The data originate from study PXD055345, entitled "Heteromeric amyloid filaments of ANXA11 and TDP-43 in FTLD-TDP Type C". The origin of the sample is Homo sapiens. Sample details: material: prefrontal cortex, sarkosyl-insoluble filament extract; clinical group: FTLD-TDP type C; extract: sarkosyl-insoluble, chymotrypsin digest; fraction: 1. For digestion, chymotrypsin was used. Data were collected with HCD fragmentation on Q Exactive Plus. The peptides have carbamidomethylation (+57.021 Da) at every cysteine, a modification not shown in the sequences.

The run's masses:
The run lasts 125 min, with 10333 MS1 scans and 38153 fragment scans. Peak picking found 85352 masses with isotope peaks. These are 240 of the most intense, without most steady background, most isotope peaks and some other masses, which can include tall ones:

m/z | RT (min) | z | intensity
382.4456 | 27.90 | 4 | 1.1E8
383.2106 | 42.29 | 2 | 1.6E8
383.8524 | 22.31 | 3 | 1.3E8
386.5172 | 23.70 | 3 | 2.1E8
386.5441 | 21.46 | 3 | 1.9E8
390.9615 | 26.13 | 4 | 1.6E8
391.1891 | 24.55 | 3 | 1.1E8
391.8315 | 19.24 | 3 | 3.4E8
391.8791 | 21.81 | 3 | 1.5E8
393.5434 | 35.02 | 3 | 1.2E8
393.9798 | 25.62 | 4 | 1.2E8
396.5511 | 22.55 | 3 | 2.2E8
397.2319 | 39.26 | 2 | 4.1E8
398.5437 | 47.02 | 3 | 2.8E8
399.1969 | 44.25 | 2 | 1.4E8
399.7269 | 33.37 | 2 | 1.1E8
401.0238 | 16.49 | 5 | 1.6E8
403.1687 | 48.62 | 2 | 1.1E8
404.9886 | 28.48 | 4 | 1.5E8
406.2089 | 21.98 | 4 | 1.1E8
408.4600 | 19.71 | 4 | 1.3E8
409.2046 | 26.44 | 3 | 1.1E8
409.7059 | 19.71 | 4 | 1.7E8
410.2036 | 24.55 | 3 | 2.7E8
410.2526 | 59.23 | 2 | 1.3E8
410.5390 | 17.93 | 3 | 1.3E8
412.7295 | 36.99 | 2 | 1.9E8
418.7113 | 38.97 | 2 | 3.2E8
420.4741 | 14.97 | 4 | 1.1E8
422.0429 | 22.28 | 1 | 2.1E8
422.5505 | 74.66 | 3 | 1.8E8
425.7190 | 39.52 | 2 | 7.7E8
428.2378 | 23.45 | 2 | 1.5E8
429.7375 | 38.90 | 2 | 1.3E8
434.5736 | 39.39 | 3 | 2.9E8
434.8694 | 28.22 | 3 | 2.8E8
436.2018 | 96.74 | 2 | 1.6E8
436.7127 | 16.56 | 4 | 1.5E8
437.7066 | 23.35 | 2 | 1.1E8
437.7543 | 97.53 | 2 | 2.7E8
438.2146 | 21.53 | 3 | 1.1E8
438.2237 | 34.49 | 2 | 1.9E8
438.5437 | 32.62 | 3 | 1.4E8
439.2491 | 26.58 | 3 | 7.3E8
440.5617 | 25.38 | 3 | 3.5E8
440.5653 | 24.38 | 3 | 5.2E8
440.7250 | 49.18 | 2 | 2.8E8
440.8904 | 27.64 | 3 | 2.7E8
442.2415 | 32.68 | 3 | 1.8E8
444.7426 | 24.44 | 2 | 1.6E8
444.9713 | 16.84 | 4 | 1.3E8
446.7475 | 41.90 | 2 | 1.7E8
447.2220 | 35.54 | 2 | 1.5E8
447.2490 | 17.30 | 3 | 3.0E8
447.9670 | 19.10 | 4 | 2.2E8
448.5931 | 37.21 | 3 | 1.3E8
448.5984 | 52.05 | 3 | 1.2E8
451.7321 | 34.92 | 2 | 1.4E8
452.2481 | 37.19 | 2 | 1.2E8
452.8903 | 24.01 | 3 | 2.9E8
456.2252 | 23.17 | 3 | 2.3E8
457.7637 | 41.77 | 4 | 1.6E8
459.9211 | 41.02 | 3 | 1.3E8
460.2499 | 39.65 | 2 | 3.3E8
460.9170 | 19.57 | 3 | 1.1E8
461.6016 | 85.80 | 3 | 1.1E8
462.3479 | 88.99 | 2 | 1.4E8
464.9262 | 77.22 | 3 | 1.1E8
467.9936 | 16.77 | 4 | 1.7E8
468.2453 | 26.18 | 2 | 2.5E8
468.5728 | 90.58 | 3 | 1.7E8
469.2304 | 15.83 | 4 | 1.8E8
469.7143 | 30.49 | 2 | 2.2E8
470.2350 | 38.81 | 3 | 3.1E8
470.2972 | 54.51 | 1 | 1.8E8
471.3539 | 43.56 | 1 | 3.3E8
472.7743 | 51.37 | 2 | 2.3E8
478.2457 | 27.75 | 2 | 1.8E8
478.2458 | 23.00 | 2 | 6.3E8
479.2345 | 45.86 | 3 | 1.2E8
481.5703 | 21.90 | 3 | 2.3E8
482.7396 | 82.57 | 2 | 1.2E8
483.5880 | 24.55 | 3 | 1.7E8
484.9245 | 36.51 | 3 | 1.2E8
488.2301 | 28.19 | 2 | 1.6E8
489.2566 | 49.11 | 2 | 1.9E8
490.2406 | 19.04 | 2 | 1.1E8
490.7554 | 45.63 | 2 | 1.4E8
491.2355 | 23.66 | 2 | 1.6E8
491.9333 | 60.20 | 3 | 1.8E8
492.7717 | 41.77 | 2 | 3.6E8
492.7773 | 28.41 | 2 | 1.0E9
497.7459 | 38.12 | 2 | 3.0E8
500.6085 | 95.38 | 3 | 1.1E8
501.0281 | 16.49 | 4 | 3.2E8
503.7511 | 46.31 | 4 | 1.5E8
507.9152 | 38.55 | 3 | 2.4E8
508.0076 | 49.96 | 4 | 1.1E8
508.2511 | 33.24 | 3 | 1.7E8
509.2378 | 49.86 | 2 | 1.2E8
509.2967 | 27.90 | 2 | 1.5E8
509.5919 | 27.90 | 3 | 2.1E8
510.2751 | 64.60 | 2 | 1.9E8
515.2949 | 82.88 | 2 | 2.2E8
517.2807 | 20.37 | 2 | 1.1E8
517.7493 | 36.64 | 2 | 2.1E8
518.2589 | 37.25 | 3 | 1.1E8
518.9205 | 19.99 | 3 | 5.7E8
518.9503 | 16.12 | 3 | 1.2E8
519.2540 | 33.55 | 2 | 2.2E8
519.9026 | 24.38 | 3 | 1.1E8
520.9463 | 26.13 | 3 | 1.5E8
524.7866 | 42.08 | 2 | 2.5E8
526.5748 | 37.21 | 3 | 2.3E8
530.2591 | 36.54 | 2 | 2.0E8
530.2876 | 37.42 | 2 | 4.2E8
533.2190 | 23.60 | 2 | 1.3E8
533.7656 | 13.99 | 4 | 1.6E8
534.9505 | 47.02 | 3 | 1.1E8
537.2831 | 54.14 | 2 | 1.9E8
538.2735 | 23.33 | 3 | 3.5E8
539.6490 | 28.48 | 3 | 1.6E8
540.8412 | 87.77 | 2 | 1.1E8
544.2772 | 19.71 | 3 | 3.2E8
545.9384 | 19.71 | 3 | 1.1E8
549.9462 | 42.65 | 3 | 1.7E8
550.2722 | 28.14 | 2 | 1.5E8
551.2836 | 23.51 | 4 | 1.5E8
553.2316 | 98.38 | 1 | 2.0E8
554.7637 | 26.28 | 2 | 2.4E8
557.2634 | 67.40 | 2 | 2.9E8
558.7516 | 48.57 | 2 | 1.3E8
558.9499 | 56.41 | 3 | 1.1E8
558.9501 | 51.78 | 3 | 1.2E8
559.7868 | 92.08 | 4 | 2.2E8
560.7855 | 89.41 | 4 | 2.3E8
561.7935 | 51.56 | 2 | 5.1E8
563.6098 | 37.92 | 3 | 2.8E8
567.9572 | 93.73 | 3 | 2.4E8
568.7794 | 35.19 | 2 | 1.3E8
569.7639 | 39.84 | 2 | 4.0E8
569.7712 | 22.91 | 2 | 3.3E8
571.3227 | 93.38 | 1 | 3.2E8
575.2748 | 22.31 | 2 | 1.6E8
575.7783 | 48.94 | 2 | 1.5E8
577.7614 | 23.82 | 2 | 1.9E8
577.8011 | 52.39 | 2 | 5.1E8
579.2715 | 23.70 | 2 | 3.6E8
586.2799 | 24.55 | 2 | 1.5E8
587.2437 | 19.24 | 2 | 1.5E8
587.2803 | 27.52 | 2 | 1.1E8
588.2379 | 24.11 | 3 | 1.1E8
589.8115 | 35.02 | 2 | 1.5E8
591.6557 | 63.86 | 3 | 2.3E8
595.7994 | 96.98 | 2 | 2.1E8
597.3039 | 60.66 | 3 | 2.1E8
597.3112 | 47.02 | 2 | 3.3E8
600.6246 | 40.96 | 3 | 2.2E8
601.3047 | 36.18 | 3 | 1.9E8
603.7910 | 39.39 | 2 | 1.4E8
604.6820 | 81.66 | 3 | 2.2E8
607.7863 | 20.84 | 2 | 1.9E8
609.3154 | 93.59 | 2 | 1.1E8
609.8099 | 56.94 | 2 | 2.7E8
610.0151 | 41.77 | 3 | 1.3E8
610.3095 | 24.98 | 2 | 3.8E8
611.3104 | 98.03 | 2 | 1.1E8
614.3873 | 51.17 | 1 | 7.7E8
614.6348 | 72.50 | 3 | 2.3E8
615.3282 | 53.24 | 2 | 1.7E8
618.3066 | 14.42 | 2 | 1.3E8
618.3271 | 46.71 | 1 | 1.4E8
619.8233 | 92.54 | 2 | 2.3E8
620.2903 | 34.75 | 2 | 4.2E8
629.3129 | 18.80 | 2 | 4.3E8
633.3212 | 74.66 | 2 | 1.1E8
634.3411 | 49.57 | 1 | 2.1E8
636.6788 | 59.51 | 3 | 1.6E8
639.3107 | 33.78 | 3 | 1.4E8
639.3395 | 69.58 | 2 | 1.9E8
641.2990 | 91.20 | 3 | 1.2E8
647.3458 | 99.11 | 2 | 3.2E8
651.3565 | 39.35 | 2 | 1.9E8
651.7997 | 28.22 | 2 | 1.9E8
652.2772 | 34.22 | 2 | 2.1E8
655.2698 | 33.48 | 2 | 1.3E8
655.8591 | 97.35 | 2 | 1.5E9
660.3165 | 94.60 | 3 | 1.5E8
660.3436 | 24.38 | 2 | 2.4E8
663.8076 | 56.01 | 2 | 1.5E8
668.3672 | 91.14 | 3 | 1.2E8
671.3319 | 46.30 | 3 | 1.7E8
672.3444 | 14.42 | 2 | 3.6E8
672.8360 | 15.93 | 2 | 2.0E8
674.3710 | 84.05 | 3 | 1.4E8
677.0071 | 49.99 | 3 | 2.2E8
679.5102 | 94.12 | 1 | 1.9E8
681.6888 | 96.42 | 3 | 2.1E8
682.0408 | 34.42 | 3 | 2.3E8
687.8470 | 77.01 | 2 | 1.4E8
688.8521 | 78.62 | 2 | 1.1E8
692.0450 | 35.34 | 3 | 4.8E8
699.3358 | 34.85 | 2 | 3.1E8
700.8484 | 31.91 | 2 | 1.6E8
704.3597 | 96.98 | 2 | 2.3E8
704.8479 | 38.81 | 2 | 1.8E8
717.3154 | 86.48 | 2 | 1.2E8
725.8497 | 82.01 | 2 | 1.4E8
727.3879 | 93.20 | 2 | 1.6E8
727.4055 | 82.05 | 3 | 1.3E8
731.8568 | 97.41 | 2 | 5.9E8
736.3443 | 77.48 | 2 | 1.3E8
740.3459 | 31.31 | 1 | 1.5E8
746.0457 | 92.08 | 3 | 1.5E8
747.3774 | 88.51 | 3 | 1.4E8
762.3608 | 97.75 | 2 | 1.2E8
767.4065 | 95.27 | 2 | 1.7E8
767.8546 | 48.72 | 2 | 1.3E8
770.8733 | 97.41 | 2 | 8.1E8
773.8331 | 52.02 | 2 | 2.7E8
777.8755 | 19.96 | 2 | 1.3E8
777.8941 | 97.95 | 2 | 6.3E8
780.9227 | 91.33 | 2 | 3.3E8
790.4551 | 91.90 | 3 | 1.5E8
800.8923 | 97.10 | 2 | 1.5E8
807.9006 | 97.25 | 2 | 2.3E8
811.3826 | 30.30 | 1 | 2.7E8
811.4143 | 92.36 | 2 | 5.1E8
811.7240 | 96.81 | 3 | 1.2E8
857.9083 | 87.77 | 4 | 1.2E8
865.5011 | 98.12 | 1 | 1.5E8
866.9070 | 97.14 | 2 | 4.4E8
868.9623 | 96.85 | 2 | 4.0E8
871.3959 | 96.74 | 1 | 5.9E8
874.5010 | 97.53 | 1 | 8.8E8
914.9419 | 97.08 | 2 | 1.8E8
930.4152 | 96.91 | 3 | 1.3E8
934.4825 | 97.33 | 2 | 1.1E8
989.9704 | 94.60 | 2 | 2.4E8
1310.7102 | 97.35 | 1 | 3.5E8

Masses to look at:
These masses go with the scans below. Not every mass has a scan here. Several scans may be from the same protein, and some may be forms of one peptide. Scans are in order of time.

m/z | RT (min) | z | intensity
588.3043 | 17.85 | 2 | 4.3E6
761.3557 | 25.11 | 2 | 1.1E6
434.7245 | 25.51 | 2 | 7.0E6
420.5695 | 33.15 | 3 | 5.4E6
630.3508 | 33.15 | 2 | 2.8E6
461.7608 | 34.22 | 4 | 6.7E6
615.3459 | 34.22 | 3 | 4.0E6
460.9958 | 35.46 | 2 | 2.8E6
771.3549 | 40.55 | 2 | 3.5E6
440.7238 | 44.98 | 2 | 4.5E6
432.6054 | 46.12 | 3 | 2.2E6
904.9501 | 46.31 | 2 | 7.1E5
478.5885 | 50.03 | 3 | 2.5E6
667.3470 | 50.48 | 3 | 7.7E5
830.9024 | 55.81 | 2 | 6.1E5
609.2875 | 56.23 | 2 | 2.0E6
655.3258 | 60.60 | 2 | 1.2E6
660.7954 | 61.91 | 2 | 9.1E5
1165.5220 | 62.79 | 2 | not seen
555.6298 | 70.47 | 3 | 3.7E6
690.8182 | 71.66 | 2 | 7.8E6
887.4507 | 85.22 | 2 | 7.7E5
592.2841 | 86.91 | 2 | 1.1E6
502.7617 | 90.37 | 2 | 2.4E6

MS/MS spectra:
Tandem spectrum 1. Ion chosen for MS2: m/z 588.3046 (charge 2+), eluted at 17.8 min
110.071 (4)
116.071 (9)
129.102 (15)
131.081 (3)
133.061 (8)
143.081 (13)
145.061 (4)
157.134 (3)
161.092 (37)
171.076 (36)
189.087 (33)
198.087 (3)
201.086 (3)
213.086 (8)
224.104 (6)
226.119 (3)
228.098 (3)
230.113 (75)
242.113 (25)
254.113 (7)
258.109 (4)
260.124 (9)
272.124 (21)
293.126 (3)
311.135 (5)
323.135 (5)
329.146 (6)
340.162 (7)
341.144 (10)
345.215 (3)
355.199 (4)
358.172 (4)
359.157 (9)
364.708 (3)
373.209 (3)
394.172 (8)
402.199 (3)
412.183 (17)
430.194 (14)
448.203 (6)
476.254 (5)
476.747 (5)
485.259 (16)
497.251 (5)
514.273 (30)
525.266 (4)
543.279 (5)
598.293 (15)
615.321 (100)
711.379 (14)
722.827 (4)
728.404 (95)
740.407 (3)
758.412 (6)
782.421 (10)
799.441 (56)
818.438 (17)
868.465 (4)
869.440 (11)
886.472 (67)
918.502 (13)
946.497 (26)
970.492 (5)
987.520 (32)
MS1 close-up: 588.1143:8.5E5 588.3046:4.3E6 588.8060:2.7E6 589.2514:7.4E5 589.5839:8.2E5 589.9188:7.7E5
Candidates:
* TSTSAITRQPN [confident]
Labelled peaks: 133.061 = y1 +N; 230.113 = y2 +P; 358.172 = y3 +Q; 514.273 = y4 +R; 615.321 = y5 +T; 728.404 = y6 +I; 364.708 = y6^2+; 799.441 = y7 +A; 886.472 = y8 +S; 987.520 = y9 +T; 189.087 = b2 +TS; 448.203 = b5 +TSA; 818.438 = b8 +ITR; 946.497 = b9 +Q; 213.086 = y2-NH3; 340.162 = y3-H2O; 341.144 = y3-NH3; 497.251 = y4-NH3; 598.293 = y5-NH3; 711.379 = y6-NH3; 782.421 = y7-NH3; 868.465 = y8-H2O; 869.440 = y8-NH3; 970.492 = y9-NH3; 485.259 = y9-H2O^2+; 171.076 = b2-H2O; 272.124 = b3-H2O; 359.157 = b4-H2O; 430.194 = b5-H2O; 543.279 = b6-H2O; 161.092 = a2; 918.502 = a9; 226.119 = internal QP; 242.113 = internal TSA-H2O; 260.124 = internal TSA; 373.209 = internal TSAI

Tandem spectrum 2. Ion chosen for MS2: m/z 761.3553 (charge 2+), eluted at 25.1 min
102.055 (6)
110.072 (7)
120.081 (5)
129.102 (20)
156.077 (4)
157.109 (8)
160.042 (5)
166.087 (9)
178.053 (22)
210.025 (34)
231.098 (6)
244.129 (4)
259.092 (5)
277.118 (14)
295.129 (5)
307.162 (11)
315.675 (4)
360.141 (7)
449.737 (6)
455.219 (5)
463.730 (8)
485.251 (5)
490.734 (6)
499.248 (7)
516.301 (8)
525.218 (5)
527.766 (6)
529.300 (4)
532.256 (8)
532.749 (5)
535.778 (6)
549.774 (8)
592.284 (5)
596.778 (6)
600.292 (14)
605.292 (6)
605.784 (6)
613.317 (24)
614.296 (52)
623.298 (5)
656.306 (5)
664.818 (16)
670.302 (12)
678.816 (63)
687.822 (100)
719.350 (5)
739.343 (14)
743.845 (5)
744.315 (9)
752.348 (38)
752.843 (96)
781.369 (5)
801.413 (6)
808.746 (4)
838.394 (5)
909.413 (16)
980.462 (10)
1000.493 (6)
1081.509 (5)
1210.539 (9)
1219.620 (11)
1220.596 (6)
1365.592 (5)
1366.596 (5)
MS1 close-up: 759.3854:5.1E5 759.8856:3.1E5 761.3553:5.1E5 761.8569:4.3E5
Candidates:
* RGQRDNAGAATEEF [confident]
Labelled peaks: 166.087 = y1 +F; 295.129 = y2 +E; 525.218 = y4 +TE; 1365.592 = y13; 613.317 = b5; 463.730 = b9^2+; 499.248 = b10^2+ +A; 549.774 = b11^2+ +T; 614.296 = b12^2+ +E; 678.816 = b13^2+ +E; 277.118 = y2-H2O; 781.369 = b7-NH3; 838.394 = b8-NH3; 455.219 = b9-NH3^2+; 980.462 = b10-NH3; 490.734 = b10-NH3^2+; 1081.509 = b11-NH3; 605.292 = b12-H2O^2+; 605.784 = b12-NH3^2+; 670.302 = b13-NH3^2+; 752.348 = precursor-H2O^2+; 752.843 = precursor-NH3^2+; 231.098 = internal TE; 244.129 = internal AAT; 259.092 = internal EE; 360.141 = internal TEE; 102.055 = immonium E; 120.081 = immonium F; 1366.596 = y13 isotope

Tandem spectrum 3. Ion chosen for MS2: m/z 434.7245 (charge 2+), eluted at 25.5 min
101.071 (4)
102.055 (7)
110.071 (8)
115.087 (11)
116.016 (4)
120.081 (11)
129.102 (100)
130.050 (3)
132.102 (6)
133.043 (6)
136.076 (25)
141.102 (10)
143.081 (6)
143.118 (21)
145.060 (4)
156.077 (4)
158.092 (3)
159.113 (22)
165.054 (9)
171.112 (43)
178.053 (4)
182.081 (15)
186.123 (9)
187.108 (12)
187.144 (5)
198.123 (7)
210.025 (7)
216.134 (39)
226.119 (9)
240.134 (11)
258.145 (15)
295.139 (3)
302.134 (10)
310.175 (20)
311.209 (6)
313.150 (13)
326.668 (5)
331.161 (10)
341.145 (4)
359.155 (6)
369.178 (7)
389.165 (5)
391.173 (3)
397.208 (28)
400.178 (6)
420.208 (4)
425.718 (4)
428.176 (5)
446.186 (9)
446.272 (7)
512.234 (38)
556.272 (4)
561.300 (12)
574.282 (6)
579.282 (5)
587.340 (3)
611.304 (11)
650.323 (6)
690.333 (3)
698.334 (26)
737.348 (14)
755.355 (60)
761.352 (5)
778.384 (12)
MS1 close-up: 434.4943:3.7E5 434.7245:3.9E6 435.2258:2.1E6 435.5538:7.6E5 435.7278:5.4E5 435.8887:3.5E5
Candidates:
* LGSVDSKY [confident]
Labelled peaks: 182.081 = y1 +Y; 310.175 = y2 +K; 397.208 = y3 +S; 512.234 = y4 +D; 611.304 = y5 +V; 698.334 = y6 +S; 755.355 = y7 +G; 171.112 = b2 +LG; 258.145 = b3 +S; 737.348 = y7-H2O; 369.178 = y7-H2O^2+; 240.134 = b3-H2O; 143.118 = a2; 425.718 = precursor-H2O^2+; 145.060 = internal GS; 159.113 = internal SV-CO; 187.108 = internal SV; 198.123 = internal SK-H2O; 216.134 = internal SK; 302.134 = internal SVD; 313.150 = internal DSK-H2O; 331.161 = internal DSK; 359.155 = internal GSVD; 389.165 = internal SVDS; 136.076 = immonium Y

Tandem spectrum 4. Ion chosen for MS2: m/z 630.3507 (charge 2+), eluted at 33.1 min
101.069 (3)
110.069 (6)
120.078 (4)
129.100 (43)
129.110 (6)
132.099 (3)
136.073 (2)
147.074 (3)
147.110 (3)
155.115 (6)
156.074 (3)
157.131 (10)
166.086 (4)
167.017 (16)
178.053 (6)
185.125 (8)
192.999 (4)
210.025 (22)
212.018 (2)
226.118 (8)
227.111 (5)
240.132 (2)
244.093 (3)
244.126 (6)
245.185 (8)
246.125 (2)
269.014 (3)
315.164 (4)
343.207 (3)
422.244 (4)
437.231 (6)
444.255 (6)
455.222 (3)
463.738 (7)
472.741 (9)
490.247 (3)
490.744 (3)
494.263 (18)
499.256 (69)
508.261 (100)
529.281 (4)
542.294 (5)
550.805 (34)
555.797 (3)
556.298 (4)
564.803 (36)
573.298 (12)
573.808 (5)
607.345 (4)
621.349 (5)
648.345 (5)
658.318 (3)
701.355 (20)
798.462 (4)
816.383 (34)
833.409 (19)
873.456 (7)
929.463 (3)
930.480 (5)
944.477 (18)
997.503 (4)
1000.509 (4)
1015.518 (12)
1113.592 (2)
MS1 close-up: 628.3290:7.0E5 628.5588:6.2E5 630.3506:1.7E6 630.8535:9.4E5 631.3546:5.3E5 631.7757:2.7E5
Candidates:
* SRVTEQDKAIL [confident]
Labelled peaks: 132.099 = y1 +L; 245.185 = y2 +I; 343.207 = b3 +SRV; 444.255 = b4 +T; 573.298 = b5 +E; 701.355 = b6 +Q; 816.383 = b7 +D; 944.477 = b8 +K; 472.741 = b8^2+; 1015.518 = b9 +A; 508.261 = b9^2+; 564.803 = b10^2+ +I; 227.111 = b2-NH3; 463.738 = b8-H2O^2+; 997.503 = b9-H2O; 499.256 = b9-H2O^2+; 555.797 = b10-H2O^2+; 621.349 = precursor-H2O^2+; 244.093 = internal QD; 315.164 = internal DKA

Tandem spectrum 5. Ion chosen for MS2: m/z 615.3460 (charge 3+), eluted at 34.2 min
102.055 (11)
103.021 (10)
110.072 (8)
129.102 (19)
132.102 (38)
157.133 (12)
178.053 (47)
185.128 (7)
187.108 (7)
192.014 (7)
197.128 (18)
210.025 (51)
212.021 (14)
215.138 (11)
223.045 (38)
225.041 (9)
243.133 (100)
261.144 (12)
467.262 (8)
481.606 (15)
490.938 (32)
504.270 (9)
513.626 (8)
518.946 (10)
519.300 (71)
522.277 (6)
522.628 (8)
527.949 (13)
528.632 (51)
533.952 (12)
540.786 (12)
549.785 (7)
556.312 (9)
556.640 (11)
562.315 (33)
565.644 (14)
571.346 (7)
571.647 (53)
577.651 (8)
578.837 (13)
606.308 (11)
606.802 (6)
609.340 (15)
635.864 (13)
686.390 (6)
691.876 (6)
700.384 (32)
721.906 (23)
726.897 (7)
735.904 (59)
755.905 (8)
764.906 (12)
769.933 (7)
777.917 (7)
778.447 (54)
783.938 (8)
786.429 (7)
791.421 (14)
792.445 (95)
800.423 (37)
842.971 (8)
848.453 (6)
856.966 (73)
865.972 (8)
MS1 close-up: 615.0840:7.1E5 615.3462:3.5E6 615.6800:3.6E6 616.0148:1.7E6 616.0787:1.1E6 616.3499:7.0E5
Candidates:
* RQEKITRTKEEALEL [probable]
Labelled peaks: 132.102 = y1 +L; 261.144 = y2 +E; 571.346 = b9^2+; 635.864 = b10^2+ +E; 700.384 = b11^2+ +E; 735.904 = b12^2+ +A; 792.445 = b13^2+ +L; 856.966 = b14^2+ +E; 243.133 = y2-H2O; 691.876 = b11-NH3^2+; 726.897 = b12-H2O^2+; 783.938 = b13-NH3^2+; 848.453 = b14-NH3^2+; 609.340 = precursor-H2O^3+; 102.055 = immonium E

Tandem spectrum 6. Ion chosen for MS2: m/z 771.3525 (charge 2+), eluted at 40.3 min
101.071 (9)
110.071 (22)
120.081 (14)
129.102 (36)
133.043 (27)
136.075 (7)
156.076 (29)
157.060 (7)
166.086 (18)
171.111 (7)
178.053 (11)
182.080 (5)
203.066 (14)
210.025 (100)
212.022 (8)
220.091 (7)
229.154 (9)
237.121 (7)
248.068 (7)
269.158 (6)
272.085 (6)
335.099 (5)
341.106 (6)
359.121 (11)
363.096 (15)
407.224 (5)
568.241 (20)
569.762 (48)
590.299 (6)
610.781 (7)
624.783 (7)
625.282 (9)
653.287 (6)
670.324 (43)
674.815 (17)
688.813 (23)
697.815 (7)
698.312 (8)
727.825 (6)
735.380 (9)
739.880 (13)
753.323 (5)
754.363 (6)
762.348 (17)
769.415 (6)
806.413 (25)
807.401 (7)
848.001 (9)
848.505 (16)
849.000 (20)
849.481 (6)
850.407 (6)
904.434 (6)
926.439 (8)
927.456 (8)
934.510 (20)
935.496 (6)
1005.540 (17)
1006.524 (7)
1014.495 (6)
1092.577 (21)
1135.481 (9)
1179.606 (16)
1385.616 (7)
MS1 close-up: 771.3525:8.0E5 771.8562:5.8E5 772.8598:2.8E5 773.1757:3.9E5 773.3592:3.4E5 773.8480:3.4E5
Candidates:
* SDCSSAKARGDLGAF [confident]
Labelled peaks: 166.086 = y1 +F; 237.121 = y2 +A; 407.224 = y4 +LG; 735.380 = y7 +RGD; 806.413 = y8 +A; 934.510 = y9 +K; 1005.540 = y10 +A; 1092.577 = y11 +S; 1179.606 = y12 +S; 590.299 = y12^2+; 670.324 = y13^2+ +C; 727.825 = y14^2+ +D; 203.066 = b2 +SD; 363.096 = b3 +C; 1135.481 = b11; 568.241 = b11^2+; 624.783 = b12^2+ +L; 653.287 = b13^2+ +G; 688.813 = b14^2+ +A; 335.099 = a3; 762.348 = precursor-H2O^2+; 120.081 = immonium F; 133.043 = immonium C(cam); 625.282 = b12^2+ isotope

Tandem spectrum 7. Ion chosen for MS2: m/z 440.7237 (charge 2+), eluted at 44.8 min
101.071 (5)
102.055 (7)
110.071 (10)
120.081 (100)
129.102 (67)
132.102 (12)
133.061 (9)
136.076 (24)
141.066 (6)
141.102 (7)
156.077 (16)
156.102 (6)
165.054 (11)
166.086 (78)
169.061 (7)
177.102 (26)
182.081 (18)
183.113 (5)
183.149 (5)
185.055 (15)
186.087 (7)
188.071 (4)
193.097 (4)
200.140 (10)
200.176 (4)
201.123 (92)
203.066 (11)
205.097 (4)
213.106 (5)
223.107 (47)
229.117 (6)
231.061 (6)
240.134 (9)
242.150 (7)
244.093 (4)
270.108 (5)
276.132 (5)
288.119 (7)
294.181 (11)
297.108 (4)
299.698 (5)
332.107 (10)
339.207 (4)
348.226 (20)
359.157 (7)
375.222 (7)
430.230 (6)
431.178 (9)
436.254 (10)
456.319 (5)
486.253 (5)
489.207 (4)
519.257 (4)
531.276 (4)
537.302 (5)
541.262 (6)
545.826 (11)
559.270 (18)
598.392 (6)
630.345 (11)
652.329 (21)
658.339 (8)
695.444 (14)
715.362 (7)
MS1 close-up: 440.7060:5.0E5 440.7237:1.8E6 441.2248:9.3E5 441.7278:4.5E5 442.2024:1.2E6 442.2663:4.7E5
Candidates:
* KVSDEVGF [confident]
Labelled peaks: 166.086 = y1 +F; 223.107 = y2 +G; 430.230 = b4; 559.270 = b5 +E; 658.339 = b6 +V; 715.362 = b7 +G; 205.097 = y2-H2O; 541.262 = b5-H2O; 200.176 = a2; 531.276 = a5; 630.345 = a6; 332.107 = internal SDE; 431.178 = internal VSDE; 102.055 = immonium E; 120.081 = immonium F

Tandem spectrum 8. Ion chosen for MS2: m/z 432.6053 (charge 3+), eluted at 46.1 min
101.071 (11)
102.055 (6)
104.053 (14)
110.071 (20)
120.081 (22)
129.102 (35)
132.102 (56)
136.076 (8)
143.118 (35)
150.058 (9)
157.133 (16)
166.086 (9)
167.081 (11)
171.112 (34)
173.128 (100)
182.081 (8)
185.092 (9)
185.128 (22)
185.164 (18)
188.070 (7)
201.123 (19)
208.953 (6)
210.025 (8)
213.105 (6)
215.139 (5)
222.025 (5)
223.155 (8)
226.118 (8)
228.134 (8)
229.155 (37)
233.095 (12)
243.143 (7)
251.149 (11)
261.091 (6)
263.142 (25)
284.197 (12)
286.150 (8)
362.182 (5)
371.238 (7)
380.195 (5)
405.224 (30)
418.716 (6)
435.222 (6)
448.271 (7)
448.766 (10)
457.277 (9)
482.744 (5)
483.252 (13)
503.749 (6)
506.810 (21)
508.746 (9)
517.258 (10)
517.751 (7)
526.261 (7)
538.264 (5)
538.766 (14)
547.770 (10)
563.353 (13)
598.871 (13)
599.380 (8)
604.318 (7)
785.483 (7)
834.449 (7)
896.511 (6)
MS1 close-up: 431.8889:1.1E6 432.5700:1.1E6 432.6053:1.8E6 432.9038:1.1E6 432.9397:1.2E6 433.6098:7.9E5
Candidates:
* VAIVQSVKNKPL [confident]
Labelled peaks: 132.102 = y1 +L; 229.155 = y2 +P; 785.483 = y7; 457.277 = y8^2+ +Q; 506.810 = y9^2+ +V; 563.353 = y10^2+ +I; 598.871 = y11^2+ +A; 171.112 = b2 +VA; 284.197 = b3 +I; 896.511 = y8-NH3; 448.271 = y8-H2O^2+; 448.766 = y8-NH3^2+; 143.118 = a2; 371.238 = internal KNK; 101.071 = immonium Q

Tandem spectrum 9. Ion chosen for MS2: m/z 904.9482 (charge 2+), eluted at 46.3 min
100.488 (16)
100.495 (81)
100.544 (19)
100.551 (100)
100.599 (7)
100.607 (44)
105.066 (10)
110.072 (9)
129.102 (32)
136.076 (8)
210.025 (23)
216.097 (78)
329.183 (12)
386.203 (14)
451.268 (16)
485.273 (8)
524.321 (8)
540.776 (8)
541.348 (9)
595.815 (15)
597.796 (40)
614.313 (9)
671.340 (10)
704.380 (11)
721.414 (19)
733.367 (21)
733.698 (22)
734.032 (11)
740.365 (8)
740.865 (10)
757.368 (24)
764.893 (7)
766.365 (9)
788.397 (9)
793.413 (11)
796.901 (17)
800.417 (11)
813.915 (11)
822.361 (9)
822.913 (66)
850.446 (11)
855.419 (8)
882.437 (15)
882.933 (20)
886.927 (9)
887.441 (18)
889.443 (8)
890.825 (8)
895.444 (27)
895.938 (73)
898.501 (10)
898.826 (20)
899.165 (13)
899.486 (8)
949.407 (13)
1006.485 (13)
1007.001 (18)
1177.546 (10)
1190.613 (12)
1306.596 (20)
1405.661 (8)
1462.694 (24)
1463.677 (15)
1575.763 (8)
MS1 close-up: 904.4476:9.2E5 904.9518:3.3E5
Candidates:
* SQIGVENTEENRRLY picked at isotope +1 [confident]
Labelled peaks: 451.268 = y3 +RLY; 721.414 = y5 +NR; 850.446 = y6 +E; 540.776 = y8^2+ +TE; 597.796 = y9^2+ +N; 740.365 = y12^2+ +GVE; 796.901 = y13^2+ +I; 216.097 = b2 +SQ; 329.183 = b3 +I; 386.203 = b4 +G; 485.273 = b5 +V; 614.313 = b6 +E; 757.368 = b13^2+; 813.915 = b14^2+ +L; 704.380 = y5-NH3; 1177.546 = y9-NH3; 1306.596 = y10-NH3; 1405.661 = y11-NH3; 1462.694 = y12-NH3; 1575.763 = y13-NH3; 788.397 = y13-NH3^2+; 895.444 = precursor-H2O^2+; 895.938 = precursor-NH3^2+; 136.076 = immonium Y; 740.865 = y12^2+ isotope

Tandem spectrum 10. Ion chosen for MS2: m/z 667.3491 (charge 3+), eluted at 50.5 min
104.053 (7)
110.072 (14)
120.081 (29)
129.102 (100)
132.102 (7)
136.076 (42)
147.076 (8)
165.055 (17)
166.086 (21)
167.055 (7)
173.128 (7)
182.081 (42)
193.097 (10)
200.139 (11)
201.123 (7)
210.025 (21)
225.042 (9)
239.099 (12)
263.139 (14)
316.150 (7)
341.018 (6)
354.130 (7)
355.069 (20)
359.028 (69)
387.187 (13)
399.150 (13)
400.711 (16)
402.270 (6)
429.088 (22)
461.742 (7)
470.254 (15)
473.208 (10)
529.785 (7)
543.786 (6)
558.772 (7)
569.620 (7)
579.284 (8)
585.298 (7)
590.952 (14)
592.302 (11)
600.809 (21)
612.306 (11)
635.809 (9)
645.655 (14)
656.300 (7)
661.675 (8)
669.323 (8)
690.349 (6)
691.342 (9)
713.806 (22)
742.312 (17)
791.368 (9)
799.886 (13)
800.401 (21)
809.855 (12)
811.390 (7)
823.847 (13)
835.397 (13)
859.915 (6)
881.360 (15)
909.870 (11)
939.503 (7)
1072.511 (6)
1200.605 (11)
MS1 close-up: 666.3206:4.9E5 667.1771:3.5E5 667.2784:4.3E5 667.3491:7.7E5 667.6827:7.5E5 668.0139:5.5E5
Candidates:
* KGTVRPANDFNPDADAKAL [probable]
Labelled peaks: 132.102 = y1 +L; 402.270 = y4 +AKA; 400.711 = y8^2+; 939.503 = b9; 470.254 = b9^2+; 543.786 = b10^2+ +F; 1200.605 = b11 +N; 600.809 = b11^2+; 799.886 = b15^2+; 835.397 = b16^2+ +A; 461.742 = b9-NH3^2+; 592.302 = b11-NH3^2+; 791.368 = b15-NH3^2+; 661.675 = precursor-NH3^3+; 399.150 = internal PDAD; 120.081 = immonium F

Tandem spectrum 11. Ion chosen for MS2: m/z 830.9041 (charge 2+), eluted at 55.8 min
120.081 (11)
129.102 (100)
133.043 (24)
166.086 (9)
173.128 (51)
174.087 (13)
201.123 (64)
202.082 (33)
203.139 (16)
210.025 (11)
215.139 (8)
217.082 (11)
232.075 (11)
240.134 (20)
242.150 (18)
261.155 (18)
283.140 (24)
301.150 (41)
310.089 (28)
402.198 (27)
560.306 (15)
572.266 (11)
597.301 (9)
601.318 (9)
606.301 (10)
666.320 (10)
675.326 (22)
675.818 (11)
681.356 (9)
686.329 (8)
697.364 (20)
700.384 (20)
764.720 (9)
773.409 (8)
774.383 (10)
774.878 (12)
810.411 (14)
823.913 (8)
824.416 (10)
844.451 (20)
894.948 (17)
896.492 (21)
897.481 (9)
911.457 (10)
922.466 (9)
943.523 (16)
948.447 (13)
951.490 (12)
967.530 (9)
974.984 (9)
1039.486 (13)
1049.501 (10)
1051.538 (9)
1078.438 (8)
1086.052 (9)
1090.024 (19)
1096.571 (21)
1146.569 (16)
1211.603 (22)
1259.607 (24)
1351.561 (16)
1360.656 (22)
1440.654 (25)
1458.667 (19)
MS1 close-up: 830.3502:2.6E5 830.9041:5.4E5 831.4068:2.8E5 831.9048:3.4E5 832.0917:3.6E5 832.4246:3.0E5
Candidates:
* NSVTPRLQAEDCSIA [confident]
Labelled peaks: 203.139 = y2 +IA; 1259.607 = y11; 1360.656 = y12 +T; 202.082 = b2 +NS; 301.150 = b3 +V; 402.198 = b4 +T; 896.492 = b8; 967.530 = b9 +A; 1096.571 = b10 +E; 1211.603 = b11 +D; 606.301 = b11^2+; 1458.667 = b13 +CS; 283.140 = b3-H2O; 597.301 = b11-H2O^2+; 1440.654 = b13-H2O; 174.087 = a2; 133.043 = immonium C(cam)

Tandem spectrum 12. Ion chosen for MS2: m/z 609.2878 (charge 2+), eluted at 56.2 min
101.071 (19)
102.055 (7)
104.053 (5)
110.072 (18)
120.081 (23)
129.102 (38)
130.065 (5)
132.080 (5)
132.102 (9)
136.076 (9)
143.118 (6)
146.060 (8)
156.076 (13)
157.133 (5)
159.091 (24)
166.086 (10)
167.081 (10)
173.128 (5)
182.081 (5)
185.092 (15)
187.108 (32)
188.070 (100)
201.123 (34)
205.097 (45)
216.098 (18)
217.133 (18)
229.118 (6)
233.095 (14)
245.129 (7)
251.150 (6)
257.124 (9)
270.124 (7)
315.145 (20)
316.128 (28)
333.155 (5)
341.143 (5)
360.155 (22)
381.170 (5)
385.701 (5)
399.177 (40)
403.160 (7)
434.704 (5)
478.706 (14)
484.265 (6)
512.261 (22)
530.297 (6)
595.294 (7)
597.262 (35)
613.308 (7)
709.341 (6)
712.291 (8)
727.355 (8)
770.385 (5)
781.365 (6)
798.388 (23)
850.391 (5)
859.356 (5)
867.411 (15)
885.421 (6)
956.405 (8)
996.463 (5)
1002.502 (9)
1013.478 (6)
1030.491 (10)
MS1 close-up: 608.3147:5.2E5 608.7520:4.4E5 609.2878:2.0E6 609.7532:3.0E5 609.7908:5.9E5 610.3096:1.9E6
Candidates:
* FNHITNASQW [confident]
Labelled peaks: 205.097 = y1 +W; 333.155 = y2 +Q; 399.177 = b3 +FNH; 512.261 = b4 +I; 613.308 = b5 +T; 727.355 = b6 +N; 798.388 = b7 +A; 885.421 = b8 +S; 1013.478 = b9 +Q; 315.145 = y2-H2O; 316.128 = y2-NH3; 403.160 = y3-NH3; 381.170 = b3-H2O; 595.294 = b5-H2O; 709.341 = b6-H2O; 781.365 = b7-NH3; 867.411 = b8-H2O; 434.704 = b8-NH3^2+; 484.265 = a4; 101.071 = immonium Q; 110.072 = immonium H; 120.081 = immonium F; 159.091 = immonium W

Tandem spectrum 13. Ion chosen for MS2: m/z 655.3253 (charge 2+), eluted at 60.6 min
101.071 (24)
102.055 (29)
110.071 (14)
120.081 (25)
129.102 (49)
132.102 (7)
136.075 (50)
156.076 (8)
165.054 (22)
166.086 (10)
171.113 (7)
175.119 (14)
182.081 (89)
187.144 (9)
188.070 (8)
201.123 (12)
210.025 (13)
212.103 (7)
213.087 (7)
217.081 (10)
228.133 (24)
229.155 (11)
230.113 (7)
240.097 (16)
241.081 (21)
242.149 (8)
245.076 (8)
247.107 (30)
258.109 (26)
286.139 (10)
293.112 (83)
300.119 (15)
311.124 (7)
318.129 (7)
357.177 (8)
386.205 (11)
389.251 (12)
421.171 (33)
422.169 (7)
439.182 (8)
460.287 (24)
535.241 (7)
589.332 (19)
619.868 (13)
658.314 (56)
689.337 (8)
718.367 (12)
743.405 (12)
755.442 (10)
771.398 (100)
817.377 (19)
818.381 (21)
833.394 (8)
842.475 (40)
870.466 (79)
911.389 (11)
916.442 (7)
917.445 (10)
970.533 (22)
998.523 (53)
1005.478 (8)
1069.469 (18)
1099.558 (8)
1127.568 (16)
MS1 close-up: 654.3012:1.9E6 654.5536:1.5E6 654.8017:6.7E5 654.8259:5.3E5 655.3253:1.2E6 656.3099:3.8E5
Candidates:
* DIRSGEIVQEY picked at isotope +1 [confident]
Labelled peaks: 182.081 = y1 +Y; 311.124 = y2 +E; 439.182 = y3 +Q; 658.314 = b6; 771.398 = b7 +I; 386.205 = b7^2+; 870.466 = b8 +V; 998.523 = b9 +Q; 1127.568 = b10 +E; 293.112 = y2-H2O; 421.171 = y3-H2O; 201.123 = a2; 743.405 = a7; 842.475 = a8; 970.533 = a9; 228.133 = internal VQ; 230.113 = internal QE-CO; 240.097 = internal QE-H2O; 258.109 = internal QE; 357.177 = internal VQE; 101.071 = immonium Q; 102.055 = immonium E; 136.075 = immonium Y

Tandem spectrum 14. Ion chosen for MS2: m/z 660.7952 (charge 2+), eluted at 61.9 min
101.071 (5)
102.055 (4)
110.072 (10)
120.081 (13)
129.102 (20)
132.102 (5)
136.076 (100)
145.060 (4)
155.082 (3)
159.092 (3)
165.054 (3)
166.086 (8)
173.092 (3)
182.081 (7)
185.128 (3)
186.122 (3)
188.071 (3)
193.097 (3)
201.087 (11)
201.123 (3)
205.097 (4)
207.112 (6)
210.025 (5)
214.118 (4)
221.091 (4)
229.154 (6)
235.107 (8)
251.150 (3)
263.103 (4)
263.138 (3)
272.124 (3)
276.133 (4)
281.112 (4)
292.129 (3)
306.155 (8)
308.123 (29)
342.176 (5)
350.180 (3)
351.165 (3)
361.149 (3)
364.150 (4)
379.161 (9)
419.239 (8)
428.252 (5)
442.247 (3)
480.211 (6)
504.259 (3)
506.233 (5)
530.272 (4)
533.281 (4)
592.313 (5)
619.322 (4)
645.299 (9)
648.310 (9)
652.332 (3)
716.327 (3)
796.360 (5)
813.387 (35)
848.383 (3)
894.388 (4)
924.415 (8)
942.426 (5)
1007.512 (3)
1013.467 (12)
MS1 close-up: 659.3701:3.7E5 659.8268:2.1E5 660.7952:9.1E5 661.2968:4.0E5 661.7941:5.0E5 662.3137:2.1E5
Candidates:
* SGYAEPAHINDF [confident]
Labelled peaks: 166.086 = y1 +F; 281.112 = y2 +D; 645.299 = y5 +HIN; 813.387 = y7 +PA; 942.426 = y8 +E; 1013.467 = y9 +A; 145.060 = b2 +SG; 308.123 = b3 +Y; 379.161 = b4 +A; 263.103 = y2-H2O; 796.360 = y7-NH3; 924.415 = y8-H2O; 361.149 = b4-H2O; 351.165 = a4; 173.092 = internal AE-CO; 193.097 = internal GY-CO; 201.087 = internal AE; 207.112 = internal YA-CO; 221.091 = internal GY; 235.107 = internal YA; 251.150 = internal HI; 292.129 = internal GYA; 306.155 = internal PAH; 364.150 = internal YAE; 419.239 = internal PAHI; 533.281 = internal PAHIN; 648.310 = internal PAHIND; 102.055 = immonium E; 110.072 = immonium H; 120.081 = immonium F; 136.076 = immonium Y

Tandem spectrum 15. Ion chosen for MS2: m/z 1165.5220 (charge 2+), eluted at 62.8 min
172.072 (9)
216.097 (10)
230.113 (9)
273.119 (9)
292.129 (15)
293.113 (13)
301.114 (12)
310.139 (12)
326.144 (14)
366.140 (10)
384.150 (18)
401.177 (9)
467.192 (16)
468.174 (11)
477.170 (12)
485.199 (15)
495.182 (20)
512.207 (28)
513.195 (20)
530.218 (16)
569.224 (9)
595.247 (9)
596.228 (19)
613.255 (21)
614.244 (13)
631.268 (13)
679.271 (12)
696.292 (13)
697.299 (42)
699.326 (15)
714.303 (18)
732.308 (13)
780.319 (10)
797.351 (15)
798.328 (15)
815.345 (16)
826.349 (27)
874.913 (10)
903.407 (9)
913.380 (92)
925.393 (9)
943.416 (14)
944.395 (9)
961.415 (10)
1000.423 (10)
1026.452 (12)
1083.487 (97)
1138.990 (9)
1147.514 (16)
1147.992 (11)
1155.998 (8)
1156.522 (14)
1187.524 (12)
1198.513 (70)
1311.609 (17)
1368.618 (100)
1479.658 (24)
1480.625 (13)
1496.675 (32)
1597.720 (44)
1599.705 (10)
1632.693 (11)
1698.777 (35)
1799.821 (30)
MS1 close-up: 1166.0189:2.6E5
Candidates:
* AGTDGETTTQGLDGLSERCAQY [probable]
Labelled peaks: 310.139 = y2 +QY; 826.349 = y6; 913.380 = y7 +S; 1083.487 = y9 +GL; 1198.513 = y10 +D; 1311.609 = y11 +L; 1368.618 = y12 +G; 1496.675 = y13 +Q; 1597.720 = y14 +T; 1698.777 = y15 +T; 1799.821 = y16 +T; 230.113 = b3 +AGT; 292.129 = y2-H2O; 293.113 = y2-NH3; 1479.658 = y13-NH3; 384.150 = b5-H2O; 513.195 = b6-H2O; 614.244 = b7-H2O; 944.395 = b10-H2O

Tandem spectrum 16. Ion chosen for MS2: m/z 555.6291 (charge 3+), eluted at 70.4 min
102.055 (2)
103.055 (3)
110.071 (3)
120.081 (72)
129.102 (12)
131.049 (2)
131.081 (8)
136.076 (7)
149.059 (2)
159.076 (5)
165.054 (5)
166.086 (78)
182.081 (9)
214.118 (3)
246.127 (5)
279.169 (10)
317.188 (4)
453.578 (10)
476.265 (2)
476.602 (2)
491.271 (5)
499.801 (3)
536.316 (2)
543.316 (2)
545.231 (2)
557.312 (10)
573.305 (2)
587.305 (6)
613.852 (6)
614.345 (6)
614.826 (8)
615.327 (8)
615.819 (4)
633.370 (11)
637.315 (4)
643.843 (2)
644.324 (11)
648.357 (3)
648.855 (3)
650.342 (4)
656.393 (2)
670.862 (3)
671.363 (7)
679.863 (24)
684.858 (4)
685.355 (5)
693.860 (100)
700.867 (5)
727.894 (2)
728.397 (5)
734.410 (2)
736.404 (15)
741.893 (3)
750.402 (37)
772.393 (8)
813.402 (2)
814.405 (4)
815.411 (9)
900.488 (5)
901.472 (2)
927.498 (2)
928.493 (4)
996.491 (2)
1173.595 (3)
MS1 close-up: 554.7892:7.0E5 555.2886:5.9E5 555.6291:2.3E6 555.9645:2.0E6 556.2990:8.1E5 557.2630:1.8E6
Candidates:
* SADDRVKKCIGGVIF [confident]
Labelled peaks: 166.086 = y1 +F; 279.169 = y2 +I; 159.076 = b2 +SA; 545.231 = b5 +DDR; 772.393 = b7 +VK; 900.488 = b8 +K; 1173.595 = b10 +CI; 587.305 = b10^2+; 615.819 = b11^2+ +G; 644.324 = b12^2+ +G; 693.860 = b13^2+ +V; 750.402 = b14^2+ +I; 684.858 = b13-H2O^2+; 741.893 = b14-NH3^2+; 131.081 = a2; 214.118 = internal GGV; 120.081 = immonium F; 685.355 = b13-H2O^2+ isotope

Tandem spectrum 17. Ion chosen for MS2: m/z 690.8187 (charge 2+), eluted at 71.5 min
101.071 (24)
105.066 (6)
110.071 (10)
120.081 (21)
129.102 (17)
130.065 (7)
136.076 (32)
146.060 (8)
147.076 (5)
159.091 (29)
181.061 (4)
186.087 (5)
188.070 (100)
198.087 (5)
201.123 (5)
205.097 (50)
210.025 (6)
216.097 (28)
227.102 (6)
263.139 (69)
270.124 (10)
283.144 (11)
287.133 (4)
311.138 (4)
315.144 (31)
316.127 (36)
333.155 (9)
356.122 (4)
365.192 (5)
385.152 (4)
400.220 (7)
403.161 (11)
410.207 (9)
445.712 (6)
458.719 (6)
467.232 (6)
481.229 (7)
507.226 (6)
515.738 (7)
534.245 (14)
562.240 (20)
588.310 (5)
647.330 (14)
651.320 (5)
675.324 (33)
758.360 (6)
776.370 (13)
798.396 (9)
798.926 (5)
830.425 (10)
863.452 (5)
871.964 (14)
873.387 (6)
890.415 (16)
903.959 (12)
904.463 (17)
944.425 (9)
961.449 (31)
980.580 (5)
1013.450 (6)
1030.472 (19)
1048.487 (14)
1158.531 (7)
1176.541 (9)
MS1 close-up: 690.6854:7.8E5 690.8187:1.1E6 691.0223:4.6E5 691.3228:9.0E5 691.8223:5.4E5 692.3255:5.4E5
Against scan 12, the neutral mass is about 163.06 Da heavier. Recurring here: scan 12's y1 and y2. Shifted by that mass: that scan's b3 to 562.240 (b4 here), b4 to 675.324 (b5 here), b5 to 776.370 (b6 here), b6 to 890.415 (b7 here), b7 to 961.449 (b8 here).
Candidates:
* YFNHITNASQW [confident]
Labelled peaks: 205.097 = y1 +W; 333.155 = y2 +Q; 311.138 = b2 +YF; 562.240 = b4 +NH; 675.324 = b5 +I; 776.370 = b6 +T; 890.415 = b7 +N; 445.712 = b7^2+; 961.449 = b8 +A; 481.229 = b8^2+; 1048.487 = b9 +S; 1176.541 = b10 +Q; 315.144 = y2-H2O; 316.127 = y2-NH3; 403.161 = y3-NH3; 758.360 = b6-H2O; 873.387 = b7-NH3; 944.425 = b8-NH3; 1030.472 = b9-H2O; 515.738 = b9-H2O^2+; 1158.531 = b10-H2O; 283.144 = a2; 534.245 = a4; 647.330 = a5; 186.087 = internal NA; 198.087 = internal TN-H2O; 216.097 = internal TN; 287.133 = internal TNA; 365.192 = internal NHI; 400.220 = internal ITNA; 101.071 = immonium Q; 110.071 = immonium H; 120.081 = immonium F; 136.076 = immonium Y; 159.091 = immonium W

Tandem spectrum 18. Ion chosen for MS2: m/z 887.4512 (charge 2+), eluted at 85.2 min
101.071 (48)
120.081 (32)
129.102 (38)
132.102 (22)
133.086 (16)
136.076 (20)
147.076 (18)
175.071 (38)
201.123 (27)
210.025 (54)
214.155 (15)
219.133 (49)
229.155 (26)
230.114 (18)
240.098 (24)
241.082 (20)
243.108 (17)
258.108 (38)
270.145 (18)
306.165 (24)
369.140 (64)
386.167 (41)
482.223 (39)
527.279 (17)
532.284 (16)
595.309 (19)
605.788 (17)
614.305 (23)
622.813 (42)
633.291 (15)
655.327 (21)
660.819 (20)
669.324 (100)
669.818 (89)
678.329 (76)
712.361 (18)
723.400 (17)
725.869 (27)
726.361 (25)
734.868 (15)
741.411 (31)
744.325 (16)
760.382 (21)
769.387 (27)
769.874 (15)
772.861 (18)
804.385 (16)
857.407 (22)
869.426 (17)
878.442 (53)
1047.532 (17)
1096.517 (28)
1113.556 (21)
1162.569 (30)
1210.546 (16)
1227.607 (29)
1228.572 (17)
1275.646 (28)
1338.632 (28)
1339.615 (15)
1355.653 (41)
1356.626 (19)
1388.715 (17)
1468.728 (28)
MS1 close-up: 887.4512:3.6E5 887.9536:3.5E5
Candidates:
* QEQLLDRTENQISSL [confident]
Labelled peaks: 132.102 = y1 +L; 219.133 = y2 +S; 306.165 = y3 +S; 1047.532 = y9; 1162.569 = y10 +D; 1275.646 = y11 +L; 1388.715 = y12 +L; 258.108 = b2 +QE; 386.167 = b3 +Q; 1113.556 = b9; 1227.607 = b10 +N; 614.305 = b10^2+; 1355.653 = b11 +Q; 678.329 = b11^2+; 1468.728 = b12 +I; 734.868 = b12^2+; 201.123 = y2-H2O; 240.098 = b2-H2O; 241.082 = b2-NH3; 369.140 = b3-NH3; 482.223 = b4-NH3; 595.309 = b5-NH3; 1096.517 = b9-NH3; 1210.546 = b10-NH3; 605.788 = b10-NH3^2+; 1338.632 = b11-NH3; 669.324 = b11-H2O^2+; 669.818 = b11-NH3^2+; 725.869 = b12-H2O^2+; 726.361 = b12-NH3^2+; 769.387 = b13-H2O^2+; 769.874 = b13-NH3^2+; 101.071 = a1; 230.114 = a2; 878.442 = precursor-H2O^2+; 147.076 = internal SS-CO; 175.071 = internal SS; 243.108 = internal NQ

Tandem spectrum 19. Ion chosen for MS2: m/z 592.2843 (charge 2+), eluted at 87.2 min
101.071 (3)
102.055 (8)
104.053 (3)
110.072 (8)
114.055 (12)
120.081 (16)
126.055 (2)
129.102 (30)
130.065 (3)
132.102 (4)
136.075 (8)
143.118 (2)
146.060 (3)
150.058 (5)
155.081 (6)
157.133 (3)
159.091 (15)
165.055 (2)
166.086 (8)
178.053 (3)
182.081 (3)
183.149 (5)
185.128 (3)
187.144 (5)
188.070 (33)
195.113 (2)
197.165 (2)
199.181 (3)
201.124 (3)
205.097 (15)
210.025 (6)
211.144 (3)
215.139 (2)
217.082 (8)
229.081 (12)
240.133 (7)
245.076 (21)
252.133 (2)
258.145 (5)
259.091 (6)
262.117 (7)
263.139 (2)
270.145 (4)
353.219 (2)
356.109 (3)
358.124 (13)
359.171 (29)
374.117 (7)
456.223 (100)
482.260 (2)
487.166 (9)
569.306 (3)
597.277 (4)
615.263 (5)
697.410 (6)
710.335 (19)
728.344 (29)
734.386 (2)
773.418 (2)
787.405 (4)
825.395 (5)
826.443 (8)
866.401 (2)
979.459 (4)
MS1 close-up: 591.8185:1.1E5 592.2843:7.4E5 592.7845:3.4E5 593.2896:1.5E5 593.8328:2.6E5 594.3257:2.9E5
Candidates:
* (+42.01)-ADEEKLPPGW [confident]
Labelled peaks: 205.097 = y1 +W; 262.117 = y2 +G; 359.171 = y3 +P; 456.223 = y4 +P; 569.306 = y5 +L; 826.443 = y7 +EK; 114.055 = b1 +(+42.01)-A; 229.081 = b2 +D; 358.124 = b3 +E; 487.166 = b4 +E; 615.263 = b5 +K; 728.344 = b6 +L; 825.395 = b7 +P; 710.335 = b6-H2O; 155.081 = internal PG; 183.149 = internal LP-CO; 195.113 = internal PP; 211.144 = internal LP; 217.082 = internal DE-CO; 240.133 = internal EK-H2O; 245.076 = internal DE; 252.133 = internal PPG; 258.145 = internal EK; 259.091 = internal EE; 356.109 = internal DEE-H2O; 374.117 = internal DEE; 102.055 = immonium E; 159.091 = immonium W

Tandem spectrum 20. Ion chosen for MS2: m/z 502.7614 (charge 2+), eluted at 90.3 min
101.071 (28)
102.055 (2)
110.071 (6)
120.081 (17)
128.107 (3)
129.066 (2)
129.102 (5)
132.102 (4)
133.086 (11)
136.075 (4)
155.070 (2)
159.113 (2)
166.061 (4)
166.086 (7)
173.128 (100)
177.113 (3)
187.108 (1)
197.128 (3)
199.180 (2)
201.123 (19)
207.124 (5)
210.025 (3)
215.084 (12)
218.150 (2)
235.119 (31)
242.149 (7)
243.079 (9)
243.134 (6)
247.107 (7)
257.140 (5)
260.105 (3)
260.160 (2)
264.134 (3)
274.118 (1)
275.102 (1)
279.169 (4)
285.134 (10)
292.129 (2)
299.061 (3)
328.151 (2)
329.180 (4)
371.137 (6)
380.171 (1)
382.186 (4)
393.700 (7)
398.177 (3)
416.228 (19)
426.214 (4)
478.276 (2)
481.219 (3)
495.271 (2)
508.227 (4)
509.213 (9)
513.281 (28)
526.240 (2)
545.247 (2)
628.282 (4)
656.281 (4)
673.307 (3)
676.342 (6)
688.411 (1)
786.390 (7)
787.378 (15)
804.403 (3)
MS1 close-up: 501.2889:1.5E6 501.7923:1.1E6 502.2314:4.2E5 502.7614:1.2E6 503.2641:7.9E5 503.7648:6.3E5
Candidates:
* SLQYPHFL [confident]
Labelled peaks: 132.102 = y1 +L; 279.169 = y2 +F; 416.228 = y3 +H; 513.281 = y4 +P; 257.140 = y4^2+; 676.342 = y5 +Y; 804.403 = y6 +Q; 201.123 = b2 +SL; 329.180 = b3 +Q; 495.271 = y4-H2O; 787.378 = y6-NH3; 173.128 = a2; 207.124 = internal PH-CO; 235.119 = internal PH; 242.149 = internal LQ; 264.134 = internal QY-CO; 285.134 = internal HF; 292.129 = internal QY; 382.186 = internal PHF; 526.240 = internal QYPH; 545.247 = internal YPHF; 101.071 = immonium Q; 110.071 = immonium H; 120.081 = immonium F; 136.075 = immonium Y

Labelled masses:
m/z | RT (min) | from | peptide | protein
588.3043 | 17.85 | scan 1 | TSTSAITRQPN | PACS1
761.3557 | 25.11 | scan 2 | RGQRDNAGAATEEF | ALDOC
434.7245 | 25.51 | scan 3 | LGSVDSKY | PACS1
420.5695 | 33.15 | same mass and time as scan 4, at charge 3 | SRVTEQDKAIL | CHMP6
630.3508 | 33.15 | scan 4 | SRVTEQDKAIL | CHMP6
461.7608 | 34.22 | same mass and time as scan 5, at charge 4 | RQEKITRTKEEALEL | PIN1
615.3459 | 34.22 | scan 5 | RQEKITRTKEEALEL | PIN1
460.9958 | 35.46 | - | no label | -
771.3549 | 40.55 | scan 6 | SDCSSAKARGDLGAF | PIN1
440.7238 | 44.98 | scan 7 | KVSDEVGF | PACS1
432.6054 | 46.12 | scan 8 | VAIVQSVKNKPL | ANXA6
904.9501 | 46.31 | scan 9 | SQIGVENTEENRRLY picked at isotope +1 | ALDOC
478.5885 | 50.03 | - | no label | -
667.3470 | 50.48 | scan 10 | KGTVRPANDFNPDADAKAL | ANXA6
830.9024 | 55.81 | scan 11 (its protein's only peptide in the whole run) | NSVTPRLQAEDCSIA | PTPRK (rests on one peptide)
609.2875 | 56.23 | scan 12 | FNHITNASQW | PIN1
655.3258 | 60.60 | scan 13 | DIRSGEIVQEY picked at isotope +1 | CDC40
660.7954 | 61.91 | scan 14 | SGYAEPAHINDF | CDC40
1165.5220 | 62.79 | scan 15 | AGTDGETTTQGLDGLSERCAQY | ALDOC
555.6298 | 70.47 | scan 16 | SADDRVKKCIGGVIF | ALDOC
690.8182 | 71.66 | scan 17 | YFNHITNASQW | PIN1
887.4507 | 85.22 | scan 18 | QEQLLDRTENQISSL | CHMP6
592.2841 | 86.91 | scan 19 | (+42.01)-ADEEKLPPGW | PIN1 (or a close relative)
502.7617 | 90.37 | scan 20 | SLQYPHFL | PACS1 (or a close relative)

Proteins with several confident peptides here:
- Scans 1, 3, 7 and 20: 4 peptides of Phosphofurin acidic cluster sorting protein 1 (PACS1, Q6VY07). These scans cover residues 176-183, 319-329, 342-349 and 673-680 of its 963 residues. 1 of the peptides could also come from a close relative.
- Scans 2, 9, 15 and 16: 4 peptides of Fructose-bisphosphate aldolase C (ALDOC, P09972). These scans cover residues 45-59, 65-79, 117-138 and 315-328 of its 364 residues.
- Scans 4 and 18: 2 peptides of Charged multivesicular body protein 6 (CHMP6, Q96FZ7). These scans cover residues 11-21 and 70-84 of its 201 residues.
- Scans 5, 6, 12, 17 and 19: 5 peptides of Peptidyl-prolyl cis-trans isomerase NIMA-interacting 1 (PIN1, Q13526). These scans cover residues 2-11, 24-34, 74-88 and 111-125 of its 163 residues. 1 of the peptides could also come from a close relative.
- Scans 8 and 10: 2 peptides of Annexin A6 (ANXA6, P08133). These scans cover residues 354-372 and 591-602 of its 673 residues.
- Scans 13 and 14: 2 peptides of Pre-mRNA-processing factor 17 (CDC40, O60508). These scans cover residues 112-123 and 404-414 of its 579 residues.